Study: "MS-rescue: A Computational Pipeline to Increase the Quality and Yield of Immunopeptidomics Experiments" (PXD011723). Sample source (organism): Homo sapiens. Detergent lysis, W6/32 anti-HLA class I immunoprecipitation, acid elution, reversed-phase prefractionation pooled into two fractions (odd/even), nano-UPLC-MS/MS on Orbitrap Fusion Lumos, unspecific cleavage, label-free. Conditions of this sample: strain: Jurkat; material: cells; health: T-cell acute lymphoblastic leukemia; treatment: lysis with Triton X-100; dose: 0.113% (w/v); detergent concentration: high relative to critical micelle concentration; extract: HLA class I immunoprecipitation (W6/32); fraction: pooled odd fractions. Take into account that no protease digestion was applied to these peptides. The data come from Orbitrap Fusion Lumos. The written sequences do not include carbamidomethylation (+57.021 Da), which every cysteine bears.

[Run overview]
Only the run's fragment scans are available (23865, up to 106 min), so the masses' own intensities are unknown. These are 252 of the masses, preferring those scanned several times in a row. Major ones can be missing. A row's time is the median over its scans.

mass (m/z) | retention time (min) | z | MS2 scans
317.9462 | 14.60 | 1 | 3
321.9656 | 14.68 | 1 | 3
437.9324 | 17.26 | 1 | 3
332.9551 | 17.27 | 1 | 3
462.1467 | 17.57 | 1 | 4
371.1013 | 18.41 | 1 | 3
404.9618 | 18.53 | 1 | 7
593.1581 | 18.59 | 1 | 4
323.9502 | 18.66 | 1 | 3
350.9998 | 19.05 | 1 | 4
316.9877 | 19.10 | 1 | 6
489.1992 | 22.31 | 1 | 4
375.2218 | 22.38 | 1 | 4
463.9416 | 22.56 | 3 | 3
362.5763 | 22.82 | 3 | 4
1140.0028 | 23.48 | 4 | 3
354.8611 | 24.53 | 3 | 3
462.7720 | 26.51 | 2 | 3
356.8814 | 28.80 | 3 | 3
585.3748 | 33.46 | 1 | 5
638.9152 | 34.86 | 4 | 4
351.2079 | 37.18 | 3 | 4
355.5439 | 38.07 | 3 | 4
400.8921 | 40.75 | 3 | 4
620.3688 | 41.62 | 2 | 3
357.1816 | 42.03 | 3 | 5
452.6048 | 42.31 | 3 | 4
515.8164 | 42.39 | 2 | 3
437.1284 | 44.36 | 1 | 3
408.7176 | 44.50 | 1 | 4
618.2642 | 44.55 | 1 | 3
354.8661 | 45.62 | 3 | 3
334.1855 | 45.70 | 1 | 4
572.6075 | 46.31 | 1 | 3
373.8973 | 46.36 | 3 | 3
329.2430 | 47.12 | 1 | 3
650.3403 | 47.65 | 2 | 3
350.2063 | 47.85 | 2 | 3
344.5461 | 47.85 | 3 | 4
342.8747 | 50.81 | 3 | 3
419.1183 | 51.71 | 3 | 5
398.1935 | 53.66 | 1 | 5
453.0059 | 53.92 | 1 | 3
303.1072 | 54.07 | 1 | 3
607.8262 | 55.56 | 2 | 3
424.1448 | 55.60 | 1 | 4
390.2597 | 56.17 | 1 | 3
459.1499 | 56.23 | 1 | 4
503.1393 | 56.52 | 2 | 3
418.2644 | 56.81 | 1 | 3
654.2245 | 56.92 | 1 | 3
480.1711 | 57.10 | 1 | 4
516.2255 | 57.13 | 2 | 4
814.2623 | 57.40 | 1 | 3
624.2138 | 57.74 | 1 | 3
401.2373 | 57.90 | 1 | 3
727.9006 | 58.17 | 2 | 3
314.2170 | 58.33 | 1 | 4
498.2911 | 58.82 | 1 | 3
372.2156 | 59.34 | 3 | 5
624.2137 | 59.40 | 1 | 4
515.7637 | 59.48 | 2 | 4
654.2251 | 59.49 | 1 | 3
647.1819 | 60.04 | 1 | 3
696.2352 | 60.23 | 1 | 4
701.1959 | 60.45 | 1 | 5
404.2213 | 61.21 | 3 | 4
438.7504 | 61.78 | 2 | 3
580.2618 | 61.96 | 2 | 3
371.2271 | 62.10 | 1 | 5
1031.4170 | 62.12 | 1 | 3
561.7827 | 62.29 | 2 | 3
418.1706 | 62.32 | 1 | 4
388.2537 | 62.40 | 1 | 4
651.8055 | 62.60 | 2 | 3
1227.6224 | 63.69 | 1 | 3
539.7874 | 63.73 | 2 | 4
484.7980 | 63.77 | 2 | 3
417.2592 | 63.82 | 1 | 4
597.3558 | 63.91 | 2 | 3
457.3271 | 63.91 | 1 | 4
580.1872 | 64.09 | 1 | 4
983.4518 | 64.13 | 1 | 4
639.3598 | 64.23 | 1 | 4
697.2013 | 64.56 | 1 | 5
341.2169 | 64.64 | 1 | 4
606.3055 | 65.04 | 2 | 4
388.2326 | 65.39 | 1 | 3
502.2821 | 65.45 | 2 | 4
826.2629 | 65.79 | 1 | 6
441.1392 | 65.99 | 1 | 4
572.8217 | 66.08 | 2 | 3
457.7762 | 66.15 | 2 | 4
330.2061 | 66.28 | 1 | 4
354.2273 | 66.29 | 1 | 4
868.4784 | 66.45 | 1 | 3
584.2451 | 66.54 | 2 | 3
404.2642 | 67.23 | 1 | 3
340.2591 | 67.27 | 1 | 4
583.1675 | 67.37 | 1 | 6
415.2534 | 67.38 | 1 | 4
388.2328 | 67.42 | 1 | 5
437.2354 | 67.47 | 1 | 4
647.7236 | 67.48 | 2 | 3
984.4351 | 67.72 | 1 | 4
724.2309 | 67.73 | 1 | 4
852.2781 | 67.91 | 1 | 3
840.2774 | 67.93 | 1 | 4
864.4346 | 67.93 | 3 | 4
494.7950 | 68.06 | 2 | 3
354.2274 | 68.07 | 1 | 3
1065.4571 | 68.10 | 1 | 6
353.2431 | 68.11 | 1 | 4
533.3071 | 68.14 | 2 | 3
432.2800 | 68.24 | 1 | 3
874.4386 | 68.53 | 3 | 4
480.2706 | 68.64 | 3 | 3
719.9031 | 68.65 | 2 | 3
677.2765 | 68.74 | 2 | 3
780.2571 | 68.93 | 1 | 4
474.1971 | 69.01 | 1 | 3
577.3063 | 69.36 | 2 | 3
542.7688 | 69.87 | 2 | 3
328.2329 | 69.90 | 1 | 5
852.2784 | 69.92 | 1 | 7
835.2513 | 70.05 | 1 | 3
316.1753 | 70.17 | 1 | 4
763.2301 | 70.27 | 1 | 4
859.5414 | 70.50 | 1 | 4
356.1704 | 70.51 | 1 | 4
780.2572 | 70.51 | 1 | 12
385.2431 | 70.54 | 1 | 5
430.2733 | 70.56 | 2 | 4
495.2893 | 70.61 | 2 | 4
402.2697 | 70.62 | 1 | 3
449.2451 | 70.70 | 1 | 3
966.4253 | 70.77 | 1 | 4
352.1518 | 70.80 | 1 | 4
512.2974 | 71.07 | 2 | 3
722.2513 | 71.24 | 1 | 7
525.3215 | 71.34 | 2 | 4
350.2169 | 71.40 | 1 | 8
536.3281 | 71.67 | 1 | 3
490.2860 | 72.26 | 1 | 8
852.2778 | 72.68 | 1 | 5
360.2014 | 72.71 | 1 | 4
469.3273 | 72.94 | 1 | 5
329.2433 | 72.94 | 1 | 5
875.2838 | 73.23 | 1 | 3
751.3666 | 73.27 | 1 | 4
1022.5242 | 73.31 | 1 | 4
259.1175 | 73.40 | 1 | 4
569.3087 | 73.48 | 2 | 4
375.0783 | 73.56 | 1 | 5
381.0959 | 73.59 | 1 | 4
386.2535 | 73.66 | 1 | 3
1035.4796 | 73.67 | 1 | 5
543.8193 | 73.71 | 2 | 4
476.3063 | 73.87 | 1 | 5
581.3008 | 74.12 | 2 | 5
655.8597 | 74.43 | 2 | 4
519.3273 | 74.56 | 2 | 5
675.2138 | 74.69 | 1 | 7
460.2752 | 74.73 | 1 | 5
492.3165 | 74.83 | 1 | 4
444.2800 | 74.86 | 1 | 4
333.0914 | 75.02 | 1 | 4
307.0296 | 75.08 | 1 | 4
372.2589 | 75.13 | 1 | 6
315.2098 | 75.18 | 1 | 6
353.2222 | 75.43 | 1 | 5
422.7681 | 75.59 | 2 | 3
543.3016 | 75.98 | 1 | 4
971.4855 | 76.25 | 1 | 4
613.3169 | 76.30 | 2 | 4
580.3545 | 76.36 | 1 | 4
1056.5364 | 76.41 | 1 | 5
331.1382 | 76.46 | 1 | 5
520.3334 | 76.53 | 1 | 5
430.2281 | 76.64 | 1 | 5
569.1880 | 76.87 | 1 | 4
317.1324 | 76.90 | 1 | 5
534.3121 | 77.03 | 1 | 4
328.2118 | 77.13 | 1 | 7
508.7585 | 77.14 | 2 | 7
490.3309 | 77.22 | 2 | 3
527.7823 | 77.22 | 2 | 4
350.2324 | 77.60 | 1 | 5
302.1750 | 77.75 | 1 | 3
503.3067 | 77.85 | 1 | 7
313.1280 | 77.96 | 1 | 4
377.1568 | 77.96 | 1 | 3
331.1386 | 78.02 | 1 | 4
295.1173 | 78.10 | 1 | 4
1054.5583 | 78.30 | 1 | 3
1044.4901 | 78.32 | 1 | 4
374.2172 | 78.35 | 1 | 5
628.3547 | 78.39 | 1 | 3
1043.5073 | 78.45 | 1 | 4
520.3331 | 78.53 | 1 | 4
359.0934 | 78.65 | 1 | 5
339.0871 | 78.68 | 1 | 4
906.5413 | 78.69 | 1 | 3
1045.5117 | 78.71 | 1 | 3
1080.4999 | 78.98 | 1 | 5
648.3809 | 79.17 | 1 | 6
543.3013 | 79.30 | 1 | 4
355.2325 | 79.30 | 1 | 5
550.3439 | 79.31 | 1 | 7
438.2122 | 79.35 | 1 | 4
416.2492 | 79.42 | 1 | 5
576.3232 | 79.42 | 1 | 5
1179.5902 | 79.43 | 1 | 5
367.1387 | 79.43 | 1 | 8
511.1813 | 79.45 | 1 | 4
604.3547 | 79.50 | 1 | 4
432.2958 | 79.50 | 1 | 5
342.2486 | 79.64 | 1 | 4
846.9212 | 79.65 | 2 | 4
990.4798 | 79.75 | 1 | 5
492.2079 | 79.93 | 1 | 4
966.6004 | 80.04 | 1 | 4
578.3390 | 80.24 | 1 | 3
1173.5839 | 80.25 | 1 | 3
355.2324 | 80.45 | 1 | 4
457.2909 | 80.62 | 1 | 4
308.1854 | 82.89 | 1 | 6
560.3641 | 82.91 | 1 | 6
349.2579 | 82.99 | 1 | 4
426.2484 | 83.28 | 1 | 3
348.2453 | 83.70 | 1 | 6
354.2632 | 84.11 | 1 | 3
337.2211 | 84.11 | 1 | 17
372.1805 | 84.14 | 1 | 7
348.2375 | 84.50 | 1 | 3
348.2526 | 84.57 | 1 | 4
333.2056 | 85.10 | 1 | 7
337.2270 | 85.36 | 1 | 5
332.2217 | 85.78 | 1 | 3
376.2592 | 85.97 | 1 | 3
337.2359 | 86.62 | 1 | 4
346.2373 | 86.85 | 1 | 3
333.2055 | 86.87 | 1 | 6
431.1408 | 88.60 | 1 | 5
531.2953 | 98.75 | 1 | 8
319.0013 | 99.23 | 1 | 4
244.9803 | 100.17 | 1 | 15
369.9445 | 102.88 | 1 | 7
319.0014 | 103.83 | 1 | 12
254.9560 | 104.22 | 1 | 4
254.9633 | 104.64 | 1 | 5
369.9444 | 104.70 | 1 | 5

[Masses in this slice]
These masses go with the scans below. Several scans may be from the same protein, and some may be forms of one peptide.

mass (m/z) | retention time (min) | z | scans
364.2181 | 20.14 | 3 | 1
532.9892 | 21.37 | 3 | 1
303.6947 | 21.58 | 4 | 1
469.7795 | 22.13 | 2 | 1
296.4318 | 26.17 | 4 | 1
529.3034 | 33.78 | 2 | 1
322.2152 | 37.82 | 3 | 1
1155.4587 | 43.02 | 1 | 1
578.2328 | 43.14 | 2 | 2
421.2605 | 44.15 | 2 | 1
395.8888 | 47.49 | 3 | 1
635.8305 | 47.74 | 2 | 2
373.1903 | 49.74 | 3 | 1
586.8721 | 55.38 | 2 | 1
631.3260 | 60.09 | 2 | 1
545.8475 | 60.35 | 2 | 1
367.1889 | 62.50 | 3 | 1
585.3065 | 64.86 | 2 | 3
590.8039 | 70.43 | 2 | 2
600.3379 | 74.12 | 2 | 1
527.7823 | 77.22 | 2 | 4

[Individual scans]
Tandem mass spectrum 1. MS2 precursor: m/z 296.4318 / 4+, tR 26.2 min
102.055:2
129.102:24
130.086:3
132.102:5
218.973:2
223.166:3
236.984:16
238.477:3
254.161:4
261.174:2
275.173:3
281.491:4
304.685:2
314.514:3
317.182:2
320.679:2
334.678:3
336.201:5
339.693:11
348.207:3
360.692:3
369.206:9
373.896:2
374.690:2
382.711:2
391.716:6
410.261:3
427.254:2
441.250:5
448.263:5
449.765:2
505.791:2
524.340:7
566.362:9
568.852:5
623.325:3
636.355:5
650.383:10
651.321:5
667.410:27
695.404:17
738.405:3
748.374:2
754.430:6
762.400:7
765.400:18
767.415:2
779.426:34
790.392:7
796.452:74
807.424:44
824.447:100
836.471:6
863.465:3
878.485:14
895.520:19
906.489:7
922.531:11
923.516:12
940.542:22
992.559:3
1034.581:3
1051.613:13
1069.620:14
Peak assignments: 132.102 is y1, 254.161 is b2, 410.261 is b3, 566.362 is b4, 695.404 is b5, 348.207 is b5(2+), 824.447 is b6, 923.516 is b7, 1051.613 is b8, 275.173 is b4-NH3(2+), 339.693 is b5-NH3(2+), 807.424 is b6-NH3, 906.489 is b7-NH3, 1034.581 is b8-NH3, 667.410 is a5, 796.452 is a6, 895.520 is a7, 767.415 is int. PRREEV, 102.055 is imm(E)
Peptide matches:
- RPRREEVKL, 99%
Protein: Delta(14)-sterol reductase LBR (LBR, Q14739)

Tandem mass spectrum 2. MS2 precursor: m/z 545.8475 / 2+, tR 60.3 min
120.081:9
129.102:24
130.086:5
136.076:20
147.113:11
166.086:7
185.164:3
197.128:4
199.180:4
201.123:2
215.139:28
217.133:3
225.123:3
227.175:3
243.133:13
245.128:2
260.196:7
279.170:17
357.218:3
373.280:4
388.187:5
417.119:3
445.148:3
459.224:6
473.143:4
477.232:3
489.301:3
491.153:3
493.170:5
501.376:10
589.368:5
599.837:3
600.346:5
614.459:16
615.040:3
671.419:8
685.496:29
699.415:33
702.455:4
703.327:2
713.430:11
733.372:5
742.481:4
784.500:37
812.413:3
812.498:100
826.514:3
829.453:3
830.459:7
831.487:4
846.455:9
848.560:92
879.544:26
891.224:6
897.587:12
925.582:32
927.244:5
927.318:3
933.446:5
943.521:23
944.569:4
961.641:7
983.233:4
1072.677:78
Peak assignments: 147.113 is y1, 260.196 is y2, 373.280 is y3, 501.376 is y4, 614.459 is y5, 685.496 is y6, 848.560 is y7, 961.641 is y8, 243.133 is b2, 477.232 is b4, 129.102 is y1-H2O, 130.086 is y1-NH3, 225.123 is b2-H2O, 388.187 is b3-H2O, 459.224 is b4-H2O, 215.139 is a2, 136.076 is imm(Y)
Peptide matches:
- ELYAIKILK, 99%
Protein: Protein kinase C alpha type (PRKCA, P17252) (or a close relative)

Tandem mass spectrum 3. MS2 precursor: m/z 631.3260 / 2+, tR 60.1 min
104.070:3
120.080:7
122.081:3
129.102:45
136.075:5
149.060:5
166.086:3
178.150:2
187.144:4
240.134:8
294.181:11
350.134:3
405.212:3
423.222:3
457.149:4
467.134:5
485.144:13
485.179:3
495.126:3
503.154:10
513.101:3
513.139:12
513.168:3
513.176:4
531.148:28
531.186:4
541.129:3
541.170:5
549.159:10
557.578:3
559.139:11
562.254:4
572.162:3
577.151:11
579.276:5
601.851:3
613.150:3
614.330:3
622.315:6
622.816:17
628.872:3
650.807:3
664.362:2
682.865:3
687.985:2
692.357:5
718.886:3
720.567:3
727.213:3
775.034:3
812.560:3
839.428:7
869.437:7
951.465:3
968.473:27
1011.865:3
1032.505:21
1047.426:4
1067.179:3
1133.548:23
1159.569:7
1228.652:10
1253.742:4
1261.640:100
Peak assignments: 166.086 is y1, 294.181 is y2, 423.222 is y3, 869.437 is y7, 1032.505 is y8, 1133.548 is y9, 579.276 is b5, 692.357 is b6, 839.428 is b7, 968.473 is b8, 405.212 is y3-H2O, 562.254 is b5-NH3, 664.362 is a6, 622.315 is p-H2O(2+), 622.816 is p-NH3(2+), 1261.640 is p, 350.134 is int. YGE, 120.080 is imm(F), 136.075 is imm(Y)
Peptide matches:
- KTYGEIFEKF, 99%
Protein: NADH dehydrogenase [ubiquinone] 1 subunit C2 (NDUFC2, O95298)

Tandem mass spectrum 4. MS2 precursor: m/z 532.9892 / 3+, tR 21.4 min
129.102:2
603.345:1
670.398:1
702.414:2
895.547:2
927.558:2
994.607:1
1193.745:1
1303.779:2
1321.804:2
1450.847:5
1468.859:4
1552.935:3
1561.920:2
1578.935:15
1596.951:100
Peak assignments: 603.345 is y5, 702.414 is y6, 927.558 is y8, 1468.859 is y13, 670.398 is b6, 895.547 is b8, 994.607 is b9, 1193.745 is b11, 1321.804 is b12, 1450.847 is b13, 129.102 is y1-H2O, 1596.951 is p
Peptide matches:
- KVRGQTPKVAKQEK, 99%
Protein: Ubiquitin-like FUBI-ribosomal protein eS30 fusion protein (FAU, P62861)

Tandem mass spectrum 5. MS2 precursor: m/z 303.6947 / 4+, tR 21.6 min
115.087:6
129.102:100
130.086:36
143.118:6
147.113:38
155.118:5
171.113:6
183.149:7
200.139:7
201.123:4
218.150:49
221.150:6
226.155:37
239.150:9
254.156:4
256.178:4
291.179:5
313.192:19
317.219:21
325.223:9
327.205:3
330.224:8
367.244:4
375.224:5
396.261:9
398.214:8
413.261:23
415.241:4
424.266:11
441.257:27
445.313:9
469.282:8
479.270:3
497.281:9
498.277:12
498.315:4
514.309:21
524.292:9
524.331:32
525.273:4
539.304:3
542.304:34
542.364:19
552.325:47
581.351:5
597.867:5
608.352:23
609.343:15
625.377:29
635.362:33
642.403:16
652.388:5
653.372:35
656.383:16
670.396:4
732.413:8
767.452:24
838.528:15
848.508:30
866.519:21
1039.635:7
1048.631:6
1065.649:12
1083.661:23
Against scan 4, the neutral mass is about 385.20 Da lighter. Recurring here: that scan's b6. Shifted by that mass: scan 4's b13 to 1065.649 (b10 here), y5 to 218.150 (y2 here), y6 to 317.219 (y3 here), y8 to 542.364 (y5 here), y13 to 1083.661 (y10 here).
Peak assignments: 147.113 is y1, 218.150 is y2, 317.219 is y3, 445.313 is y4, 542.364 is y5, 1083.661 is y10, 221.150 is b4(2+), 670.396 is b6, 767.452 is b7, 1065.649 is b10, 129.102 is y1-H2O, 130.086 is y1-NH3, 200.139 is y2-H2O, 201.123 is y2-NH3, 367.244 is b3-NH3, 424.266 is b4-NH3, 552.325 is b5-NH3, 652.388 is b6-H2O, 653.372 is b6-NH3, 375.224 is b7-H2O(2+), 1048.631 is b10-NH3, 642.403 is a6, 325.223 is int. PKV, 327.205 is int. TPK, 396.261 is int. PKVA, 441.257 is int. VRGQ
Peptide matches:
- KVRGQTPKVAK, 99%
Protein: Ubiquitin-like FUBI-ribosomal protein eS30 fusion protein (FAU, P62861)

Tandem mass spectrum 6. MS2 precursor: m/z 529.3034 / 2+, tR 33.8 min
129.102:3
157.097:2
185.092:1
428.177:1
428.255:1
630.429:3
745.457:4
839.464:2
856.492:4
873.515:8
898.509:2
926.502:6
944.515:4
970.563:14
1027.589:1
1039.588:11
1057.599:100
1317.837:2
Peak assignments: 630.429 is y5, 745.457 is y6, 873.515 is y7, 970.563 is y8, 185.092 is b2, 428.177 is b4, 926.502 is b8, 856.492 is y7-NH3, 428.255 is y7-H2O(2+), 157.097 is a2, 898.509 is a8, 1057.599 is p
Peptide matches:
- SPQDKRTLL, 99%
Protein: TBC1 domain family member 15 (TBC1D15, Q8TC07)

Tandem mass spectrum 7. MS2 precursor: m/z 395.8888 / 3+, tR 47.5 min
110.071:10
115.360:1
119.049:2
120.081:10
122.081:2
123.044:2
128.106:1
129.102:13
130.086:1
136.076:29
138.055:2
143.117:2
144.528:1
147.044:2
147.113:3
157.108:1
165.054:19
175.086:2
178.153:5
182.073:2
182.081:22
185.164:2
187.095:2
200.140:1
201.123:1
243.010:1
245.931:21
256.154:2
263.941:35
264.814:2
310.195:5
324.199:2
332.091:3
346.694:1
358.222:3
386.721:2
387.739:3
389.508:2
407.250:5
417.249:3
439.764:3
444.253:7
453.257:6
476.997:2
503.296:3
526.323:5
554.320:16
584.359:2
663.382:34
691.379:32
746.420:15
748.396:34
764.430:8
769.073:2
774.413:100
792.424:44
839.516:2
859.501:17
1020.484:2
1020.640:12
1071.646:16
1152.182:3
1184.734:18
Peak assignments: 182.081 is y1, 407.250 is b3, 554.320 is b4, 691.379 is b5, 792.424 is b6, 453.257 is b7(2+), 774.413 is b6-H2O, 444.253 is b7-H2O(2+), 526.323 is a4, 663.382 is a5, 764.430 is a6, 110.071 is imm(H), 120.081 is imm(F), 136.076 is imm(Y)
Peptide matches:
- RIHFHTLVY, 99%
Protein: ADP-dependent glucokinase (ADPGK, Q9BRR6)

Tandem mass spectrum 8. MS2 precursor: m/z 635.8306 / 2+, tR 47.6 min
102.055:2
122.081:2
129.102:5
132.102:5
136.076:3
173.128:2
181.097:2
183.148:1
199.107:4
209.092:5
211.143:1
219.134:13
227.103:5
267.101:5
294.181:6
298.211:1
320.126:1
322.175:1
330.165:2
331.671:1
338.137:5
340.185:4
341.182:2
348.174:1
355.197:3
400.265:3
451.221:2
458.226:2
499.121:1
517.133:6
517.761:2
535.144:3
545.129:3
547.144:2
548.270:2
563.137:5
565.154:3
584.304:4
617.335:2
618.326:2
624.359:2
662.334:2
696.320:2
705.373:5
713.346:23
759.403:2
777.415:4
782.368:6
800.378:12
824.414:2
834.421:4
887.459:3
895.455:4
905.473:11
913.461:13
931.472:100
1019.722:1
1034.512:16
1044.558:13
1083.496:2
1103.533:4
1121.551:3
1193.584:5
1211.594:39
Peak assignments: 132.102 is y1, 219.134 is y2, 348.174 is y3, 705.373 is y6, 834.421 is y7, 931.472 is y8, 1044.558 is y9, 227.103 is b2, 340.185 is b3, 330.165 is y3-H2O, 458.226 is y4-H2O, 913.461 is y8-H2O, 209.092 is b2-H2O, 322.175 is b3-H2O, 548.270 is b5-H2O, 777.415 is b7-H2O, 905.473 is b8-H2O, 1034.512 is b9-H2O, 517.761 is b9-H2O(2+), 1121.551 is b10-H2O, 102.055 is a1, 199.107 is a2, 183.148 is int. PL-CO, 211.143 is int. PL, 355.197 is int. PEK, 584.304 is int. PEKTQ, 713.346 is int. PEKTQE
Peptide matches:
- EPLPEKTQESL, 99%
Protein: Tumor protein D52 (TPD52, P55327)

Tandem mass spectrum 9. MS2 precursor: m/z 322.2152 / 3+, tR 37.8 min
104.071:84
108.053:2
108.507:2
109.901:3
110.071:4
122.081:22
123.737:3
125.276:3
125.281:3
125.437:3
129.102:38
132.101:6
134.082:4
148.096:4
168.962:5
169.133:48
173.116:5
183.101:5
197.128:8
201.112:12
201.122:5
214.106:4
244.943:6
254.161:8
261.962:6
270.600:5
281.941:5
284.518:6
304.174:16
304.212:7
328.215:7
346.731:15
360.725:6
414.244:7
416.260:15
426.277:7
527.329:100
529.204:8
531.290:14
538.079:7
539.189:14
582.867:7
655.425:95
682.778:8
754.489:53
Peak assignments: 132.101 is y1, 527.329 is y5, 655.425 is y6, 328.215 is y6(2+), 754.489 is y7, 426.277 is y8(2+), 284.518 is y8(3+)
Peptide matches:
- LPVKPRAAL, 99%
Protein: Ras association domain-containing protein 7 (RASSF7, Q02833)

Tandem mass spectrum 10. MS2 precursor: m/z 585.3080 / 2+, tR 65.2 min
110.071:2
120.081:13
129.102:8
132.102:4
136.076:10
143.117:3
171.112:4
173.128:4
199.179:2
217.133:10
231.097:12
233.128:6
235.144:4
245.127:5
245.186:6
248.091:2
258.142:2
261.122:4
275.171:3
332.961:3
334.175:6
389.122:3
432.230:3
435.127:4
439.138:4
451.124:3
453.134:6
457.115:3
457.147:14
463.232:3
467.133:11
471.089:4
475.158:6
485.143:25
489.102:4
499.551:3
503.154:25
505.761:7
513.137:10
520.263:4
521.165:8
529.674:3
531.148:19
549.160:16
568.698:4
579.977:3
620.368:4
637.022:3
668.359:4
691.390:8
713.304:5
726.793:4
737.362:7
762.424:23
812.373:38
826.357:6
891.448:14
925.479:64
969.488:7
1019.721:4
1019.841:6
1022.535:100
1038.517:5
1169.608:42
Peak assignments: 132.102 is y1, 691.390 is y5, 762.424 is y6, 925.479 is y7, 1022.535 is y8, 245.127 is b2, 891.448 is b7, 1038.517 is b8, 217.133 is a2, 1169.608 is p, 120.081 is imm(F), 136.076 is imm(Y)
Peptide matches:
- FPYAQRQFL, 99%
Protein: Nucleotide exchange factor SIL1 (SIL1, Q9H173)

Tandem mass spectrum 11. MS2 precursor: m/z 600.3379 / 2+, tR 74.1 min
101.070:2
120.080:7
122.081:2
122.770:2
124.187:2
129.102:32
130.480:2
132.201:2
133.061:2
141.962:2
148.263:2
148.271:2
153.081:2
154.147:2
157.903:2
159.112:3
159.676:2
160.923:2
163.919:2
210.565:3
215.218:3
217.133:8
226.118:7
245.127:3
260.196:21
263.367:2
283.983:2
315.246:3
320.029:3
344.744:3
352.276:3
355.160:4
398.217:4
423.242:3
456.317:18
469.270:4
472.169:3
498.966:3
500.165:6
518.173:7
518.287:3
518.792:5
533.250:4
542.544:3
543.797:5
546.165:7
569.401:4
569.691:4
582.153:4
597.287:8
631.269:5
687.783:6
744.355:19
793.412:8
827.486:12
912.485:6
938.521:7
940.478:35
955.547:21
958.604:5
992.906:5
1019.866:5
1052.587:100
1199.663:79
Peak assignments: 260.196 is y2, 456.317 is y4, 569.401 is y5, 827.486 is y7, 955.547 is y8, 1052.587 is y9, 245.127 is b2, 631.269 is b5, 744.355 is b6, 940.478 is b8, 938.521 is y8-NH3, 469.270 is y8-H2O(2+), 518.287 is y9-NH3(2+), 217.133 is a2, 912.485 is a8, 1199.663 is p, 226.118 is int. PQ, 355.160 is int. PQE, 597.287 is int. PQEEL, 101.070 is imm(Q), 120.080 is imm(F)
Peptide matches:
- FPQEELPVKL, 99%
Protein: Spindle and centriole-associated protein 1 (SPICE1, Q8N0Z3)

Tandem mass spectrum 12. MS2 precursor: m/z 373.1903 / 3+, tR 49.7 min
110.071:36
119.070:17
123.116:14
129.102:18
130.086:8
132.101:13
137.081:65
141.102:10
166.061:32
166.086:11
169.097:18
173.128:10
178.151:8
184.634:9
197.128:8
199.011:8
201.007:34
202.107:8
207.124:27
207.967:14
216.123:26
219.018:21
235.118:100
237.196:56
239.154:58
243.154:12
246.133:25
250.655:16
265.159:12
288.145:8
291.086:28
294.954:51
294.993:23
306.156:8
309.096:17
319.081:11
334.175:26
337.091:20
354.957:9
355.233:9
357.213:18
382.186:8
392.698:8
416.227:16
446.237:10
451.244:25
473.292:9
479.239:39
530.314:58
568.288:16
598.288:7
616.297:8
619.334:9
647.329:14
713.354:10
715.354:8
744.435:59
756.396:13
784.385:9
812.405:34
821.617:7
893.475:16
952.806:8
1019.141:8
Peak assignments: 166.086 is y1, 334.175 is y3, 568.288 is y5, 715.354 is y6, 812.405 is y7, 169.097 is b2, 306.156 is b3, 202.107 is b4(2+), 647.329 is b6, 784.385 is b7, 392.698 is b7(2+), 288.145 is b3-H2O, 141.102 is a2, 619.334 is a6, 756.396 is a7, 110.071 is imm(H)
Peptide matches:
- APHPFPHPAF, 99%
Protein: Genetic suppressor element 1 (GSE1, Q14687)

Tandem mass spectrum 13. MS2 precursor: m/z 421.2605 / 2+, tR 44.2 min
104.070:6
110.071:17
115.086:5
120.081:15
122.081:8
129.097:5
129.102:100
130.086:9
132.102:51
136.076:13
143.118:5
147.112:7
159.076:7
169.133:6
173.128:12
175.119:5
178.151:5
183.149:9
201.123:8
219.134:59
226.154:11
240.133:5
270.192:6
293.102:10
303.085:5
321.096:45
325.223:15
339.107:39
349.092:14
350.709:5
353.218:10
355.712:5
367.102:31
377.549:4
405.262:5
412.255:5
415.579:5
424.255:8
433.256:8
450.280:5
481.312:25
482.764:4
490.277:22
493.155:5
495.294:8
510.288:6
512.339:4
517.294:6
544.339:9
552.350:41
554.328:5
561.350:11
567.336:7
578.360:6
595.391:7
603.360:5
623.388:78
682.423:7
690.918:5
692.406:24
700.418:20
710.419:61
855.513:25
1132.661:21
Peak assignments: 132.102 is y1, 219.134 is y2, 517.294 is y6, 226.154 is b2, 325.223 is b3, 481.312 is b5, 552.350 is b6, 623.388 is b7, 710.419 is b8, 355.712 is b8(2+), 201.123 is y2-H2O, 692.406 is b8-H2O, 595.391 is a7, 682.423 is a8, 412.255 is p-H2O(2+), 353.218 is int. PVGV, 424.255 is int. PVGVA, 495.294 is int. PVGVAA
Peptide matches:
- KPVGVAASL, 99%
Protein: Genetic suppressor element 1 (GSE1, Q14687)

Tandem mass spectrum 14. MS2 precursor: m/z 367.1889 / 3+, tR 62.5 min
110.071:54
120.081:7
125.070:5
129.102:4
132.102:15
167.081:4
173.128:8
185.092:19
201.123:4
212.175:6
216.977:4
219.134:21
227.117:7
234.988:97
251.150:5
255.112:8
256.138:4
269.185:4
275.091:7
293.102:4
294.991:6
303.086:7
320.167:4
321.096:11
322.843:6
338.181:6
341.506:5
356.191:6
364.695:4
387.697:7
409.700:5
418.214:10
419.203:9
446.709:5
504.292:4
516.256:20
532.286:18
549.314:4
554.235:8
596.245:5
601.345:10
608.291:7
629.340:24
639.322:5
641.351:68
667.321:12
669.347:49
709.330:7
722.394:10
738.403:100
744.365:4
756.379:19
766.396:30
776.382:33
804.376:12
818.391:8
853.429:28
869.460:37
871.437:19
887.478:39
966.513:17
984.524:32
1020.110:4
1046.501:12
Peak assignments: 132.102 is y1, 219.134 is y2, 356.191 is y3, 887.478 is y7, 984.524 is y8, 516.256 is b4, 744.365 is b6, 201.123 is y2-H2O, 338.181 is y3-H2O, 722.394 is y6-H2O, 869.460 is y7-H2O, 966.513 is y8-H2O, 185.092 is a2, 419.203 is int. FRD, 532.286 is int. FRDL, 629.340 is int. PFRDL, 766.396 is int. PFRDLH, 110.071 is imm(H), 120.081 is imm(F)
Peptide matches:
- DPFRDLHSL, 99%
Protein: CDK5 regulatory subunit-associated protein 2 (CDK5RAP2, Q96SN8)

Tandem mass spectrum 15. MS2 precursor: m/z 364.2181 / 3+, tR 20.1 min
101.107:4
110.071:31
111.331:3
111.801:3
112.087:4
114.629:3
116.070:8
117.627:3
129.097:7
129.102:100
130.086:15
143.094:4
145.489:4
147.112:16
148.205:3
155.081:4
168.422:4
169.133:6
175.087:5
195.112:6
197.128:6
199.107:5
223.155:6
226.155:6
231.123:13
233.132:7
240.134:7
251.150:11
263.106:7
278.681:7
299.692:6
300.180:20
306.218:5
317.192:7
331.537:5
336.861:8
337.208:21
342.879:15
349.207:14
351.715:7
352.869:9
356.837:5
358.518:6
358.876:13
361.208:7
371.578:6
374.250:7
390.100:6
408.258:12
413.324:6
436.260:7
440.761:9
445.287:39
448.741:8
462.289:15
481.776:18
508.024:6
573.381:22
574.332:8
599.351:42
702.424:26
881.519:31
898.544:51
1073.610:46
Peak assignments: 147.112 is y1, 374.250 is y3, 445.287 is y4, 573.381 is y5, 702.424 is y6, 351.715 is y6(2+), 408.258 is y7(2+), 481.776 is y8(2+), 195.112 is b3(2+), 129.102 is y1-H2O, 130.086 is y1-NH3, 278.681 is y5-NH3(2+), 898.544 is y8-CH4SO, 101.107 is a1, 112.087 is imm(R-NH3)
Peptide matches:
- KM[Oxidation]LEKARAK, 99%
Protein: E3 ubiquitin-protein ligase UBR5 (UBR5, O95071)

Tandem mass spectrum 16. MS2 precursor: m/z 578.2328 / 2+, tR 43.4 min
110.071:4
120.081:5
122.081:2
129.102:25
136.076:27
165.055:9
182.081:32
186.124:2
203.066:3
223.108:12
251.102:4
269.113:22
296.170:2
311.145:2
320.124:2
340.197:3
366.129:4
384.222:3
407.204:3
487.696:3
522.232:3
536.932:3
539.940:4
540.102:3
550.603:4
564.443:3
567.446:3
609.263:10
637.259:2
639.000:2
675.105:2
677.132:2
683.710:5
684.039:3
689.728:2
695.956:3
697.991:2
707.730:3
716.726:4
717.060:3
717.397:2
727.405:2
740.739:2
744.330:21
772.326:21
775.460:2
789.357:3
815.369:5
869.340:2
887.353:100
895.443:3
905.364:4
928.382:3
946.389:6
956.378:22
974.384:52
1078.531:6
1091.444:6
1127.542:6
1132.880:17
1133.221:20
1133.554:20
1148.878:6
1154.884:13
Peak assignments: 182.081 is y1, 269.113 is y2, 905.364 is y7, 251.102 is b2, 407.204 is b3, 522.232 is b4, 609.263 is b5, 772.326 is b6, 887.353 is b7, 974.384 is b8, 487.696 is b8(2+), 366.129 is y3-H2O, 869.340 is b7-H2O, 956.378 is b8-H2O, 223.108 is a2, 744.330 is a6, 946.389 is a8, 203.066 is int. DS, 136.076 is imm(Y)
Peptide matches:
- SYRDSYDSY, 99%
Protein: Cold-inducible RNA-binding protein (CIRBP, Q14011)

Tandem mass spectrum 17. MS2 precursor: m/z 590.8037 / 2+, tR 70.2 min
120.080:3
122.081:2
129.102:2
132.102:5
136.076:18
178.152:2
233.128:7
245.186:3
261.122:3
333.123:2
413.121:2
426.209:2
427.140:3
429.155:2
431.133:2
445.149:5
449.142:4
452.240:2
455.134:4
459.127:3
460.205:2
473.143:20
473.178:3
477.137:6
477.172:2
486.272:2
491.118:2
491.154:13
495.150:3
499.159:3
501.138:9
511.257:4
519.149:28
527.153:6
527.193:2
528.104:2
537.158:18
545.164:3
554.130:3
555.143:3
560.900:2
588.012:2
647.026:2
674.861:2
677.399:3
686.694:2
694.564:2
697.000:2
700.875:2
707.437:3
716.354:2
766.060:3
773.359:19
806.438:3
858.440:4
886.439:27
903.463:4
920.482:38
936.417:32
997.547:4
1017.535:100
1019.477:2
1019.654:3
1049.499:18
Peak assignments: 132.102 is y1, 245.186 is y2, 677.399 is y5, 806.438 is y6, 920.482 is y7, 1017.535 is y8, 261.122 is b2, 936.417 is b7, 1049.499 is b8, 903.463 is y7-NH3, 460.205 is b7-NH3(2+), 233.128 is a2, 773.359 is int. PNERFE, 120.080 is imm(F), 136.076 is imm(Y)
Peptide matches:
- YPNERFELL, 99%
Protein: UBX domain-containing protein 7 (UBXN7, O94888)

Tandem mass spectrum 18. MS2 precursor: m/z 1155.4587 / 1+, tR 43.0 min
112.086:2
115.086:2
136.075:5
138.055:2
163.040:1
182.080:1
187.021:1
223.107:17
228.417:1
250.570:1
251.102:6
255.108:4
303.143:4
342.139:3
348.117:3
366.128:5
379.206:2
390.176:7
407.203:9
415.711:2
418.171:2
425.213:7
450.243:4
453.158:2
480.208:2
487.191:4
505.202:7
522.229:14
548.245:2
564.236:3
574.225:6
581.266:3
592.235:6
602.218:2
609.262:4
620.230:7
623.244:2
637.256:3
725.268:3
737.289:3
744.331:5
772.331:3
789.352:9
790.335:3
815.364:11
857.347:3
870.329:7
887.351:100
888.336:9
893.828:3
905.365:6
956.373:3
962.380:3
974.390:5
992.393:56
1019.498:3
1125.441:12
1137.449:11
Same neutral mass as scan 16, at another charge and at about the same time. The peaks in common include that scan's b3, b4, b5, b6, b7, b8, y1 and y7.
Peak assignments: 182.080 is y1, 905.365 is y7, 251.102 is b2, 407.203 is b3, 522.229 is b4, 609.262 is b5, 772.331 is b6, 887.351 is b7, 974.390 is b8, 366.128 is y3-H2O, 888.336 is y7-NH3, 505.202 is b4-NH3, 592.235 is b5-NH3, 870.329 is b7-NH3, 956.373 is b8-H2O, 223.107 is a2, 379.206 is a3, 581.266 is a5, 744.331 is a6, 1137.449 is p-H2O, 453.158 is int. SYDS, 112.086 is imm(R-NH3), 136.075 is imm(Y)
Peptide matches:
- SYRDSYDSY, 99%
Protein: Cold-inducible RNA-binding protein (CIRBP, Q14011)

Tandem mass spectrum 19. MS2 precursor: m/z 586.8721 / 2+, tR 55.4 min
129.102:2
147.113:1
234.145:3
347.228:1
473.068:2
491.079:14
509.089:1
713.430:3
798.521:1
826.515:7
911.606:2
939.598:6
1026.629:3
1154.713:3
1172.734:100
Peak assignments: 147.113 is y1, 234.145 is y2, 347.228 is y3, 713.430 is b7, 826.515 is b8, 939.598 is b9, 1026.629 is b10, 129.102 is a2, 798.521 is a8, 911.606 is a9, 1172.734 is p
Peptide matches:
- VGRLVSTLISK, 55%
- RVLSVTGILSK, 35%
Another sequence also explains some of the peaks.

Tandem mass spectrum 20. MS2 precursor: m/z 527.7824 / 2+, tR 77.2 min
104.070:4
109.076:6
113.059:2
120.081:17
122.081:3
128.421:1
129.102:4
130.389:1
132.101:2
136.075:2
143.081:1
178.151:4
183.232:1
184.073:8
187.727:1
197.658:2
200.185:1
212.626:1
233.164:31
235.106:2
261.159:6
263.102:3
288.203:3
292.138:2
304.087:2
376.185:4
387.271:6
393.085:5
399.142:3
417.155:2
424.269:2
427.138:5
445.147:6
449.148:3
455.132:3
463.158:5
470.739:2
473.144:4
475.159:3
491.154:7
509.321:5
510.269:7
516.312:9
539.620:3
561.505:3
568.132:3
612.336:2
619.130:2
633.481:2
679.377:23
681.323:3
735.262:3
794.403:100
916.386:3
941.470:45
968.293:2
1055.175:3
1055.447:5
Peak assignments: 132.101 is y1, 288.203 is y2, 387.271 is y3, 516.312 is y4, 679.377 is y5, 794.403 is y6, 941.470 is y7, 261.159 is b2, 376.185 is b3, 233.164 is a2, 235.106 is int. FD-CO, 263.102 is int. FD, 120.081 is imm(F), 136.075 is imm(Y)
Peptide matches:
- LFDYEVRL, 99%
Protein: E3 ubiquitin-protein ligase UHRF1 (UHRF1, Q96T88)

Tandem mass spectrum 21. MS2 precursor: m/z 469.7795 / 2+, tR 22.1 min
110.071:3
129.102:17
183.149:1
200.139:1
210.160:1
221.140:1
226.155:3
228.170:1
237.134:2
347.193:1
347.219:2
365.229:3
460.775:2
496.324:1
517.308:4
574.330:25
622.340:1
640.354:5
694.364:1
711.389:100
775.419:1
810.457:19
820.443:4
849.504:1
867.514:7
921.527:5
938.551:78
Peak assignments: 517.308 is y5, 574.330 is y6, 711.389 is y7, 810.457 is y8, 228.170 is b2, 365.229 is b3, 849.504 is b8, 694.364 is y7-NH3, 347.193 is y7-H2O(2+), 210.160 is b2-H2O, 347.219 is b3-H2O, 460.775 is p-H2O(2+), 938.551 is p, 237.134 is int. VH, 110.071 is imm(H)
Peptide matches:
- KVHGSLARA, 99%
Protein: Ubiquitin-like FUBI-ribosomal protein eS30 fusion protein (FAU, P62861)

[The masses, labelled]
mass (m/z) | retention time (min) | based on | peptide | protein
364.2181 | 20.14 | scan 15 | KM[Oxidation]LEKARAK | UBR5
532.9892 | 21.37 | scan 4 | KVRGQTPKVAKQEK | FAU
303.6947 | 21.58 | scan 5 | KVRGQTPKVAK | FAU
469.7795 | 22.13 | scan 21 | KVHGSLARA | FAU
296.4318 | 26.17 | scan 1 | RPRREEVKL | LBR
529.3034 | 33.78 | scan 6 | SPQDKRTLL | TBC1D15
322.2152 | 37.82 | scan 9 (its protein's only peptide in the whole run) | LPVKPRAAL | RASSF7 (rests on one peptide)
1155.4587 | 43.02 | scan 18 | SYRDSYDSY | CIRBP
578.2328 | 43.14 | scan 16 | SYRDSYDSY | CIRBP
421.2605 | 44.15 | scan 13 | KPVGVAASL | GSE1
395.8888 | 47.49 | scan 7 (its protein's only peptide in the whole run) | RIHFHTLVY | ADPGK (rests on one peptide)
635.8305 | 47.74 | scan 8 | EPLPEKTQESL | TPD52
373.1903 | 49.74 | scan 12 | APHPFPHPAF | GSE1
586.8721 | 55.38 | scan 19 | VGRLVSTLISK (uncertain) | -
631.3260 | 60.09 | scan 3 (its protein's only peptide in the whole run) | KTYGEIFEKF | NDUFC2 (rests on one peptide)
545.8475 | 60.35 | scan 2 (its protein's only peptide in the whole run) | ELYAIKILK | PRKCA (or a close relative) (rests on one peptide)
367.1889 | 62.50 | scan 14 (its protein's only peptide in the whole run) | DPFRDLHSL | CDK5RAP2 (rests on one peptide)
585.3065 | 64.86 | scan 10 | FPYAQRQFL | SIL1
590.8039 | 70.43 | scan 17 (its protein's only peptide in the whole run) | YPNERFELL | UBXN7 (rests on one peptide)
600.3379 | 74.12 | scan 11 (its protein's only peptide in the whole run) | FPQEELPVKL | SPICE1 (rests on one peptide)
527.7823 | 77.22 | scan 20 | LFDYEVRL | UHRF1

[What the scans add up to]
- Scans 4, 5 and 21: 3 peptides of Ubiquitin-like FUBI-ribosomal protein eS30 fusion protein (FAU, P62861). These scans cover residues 75-83 and 85-98 of its 133 residues.
- Scans 12 and 13: 2 peptides of Genetic suppressor element 1 (GSE1, Q14687). These scans cover residues 256-265 and 932-940 of its 1217 residues.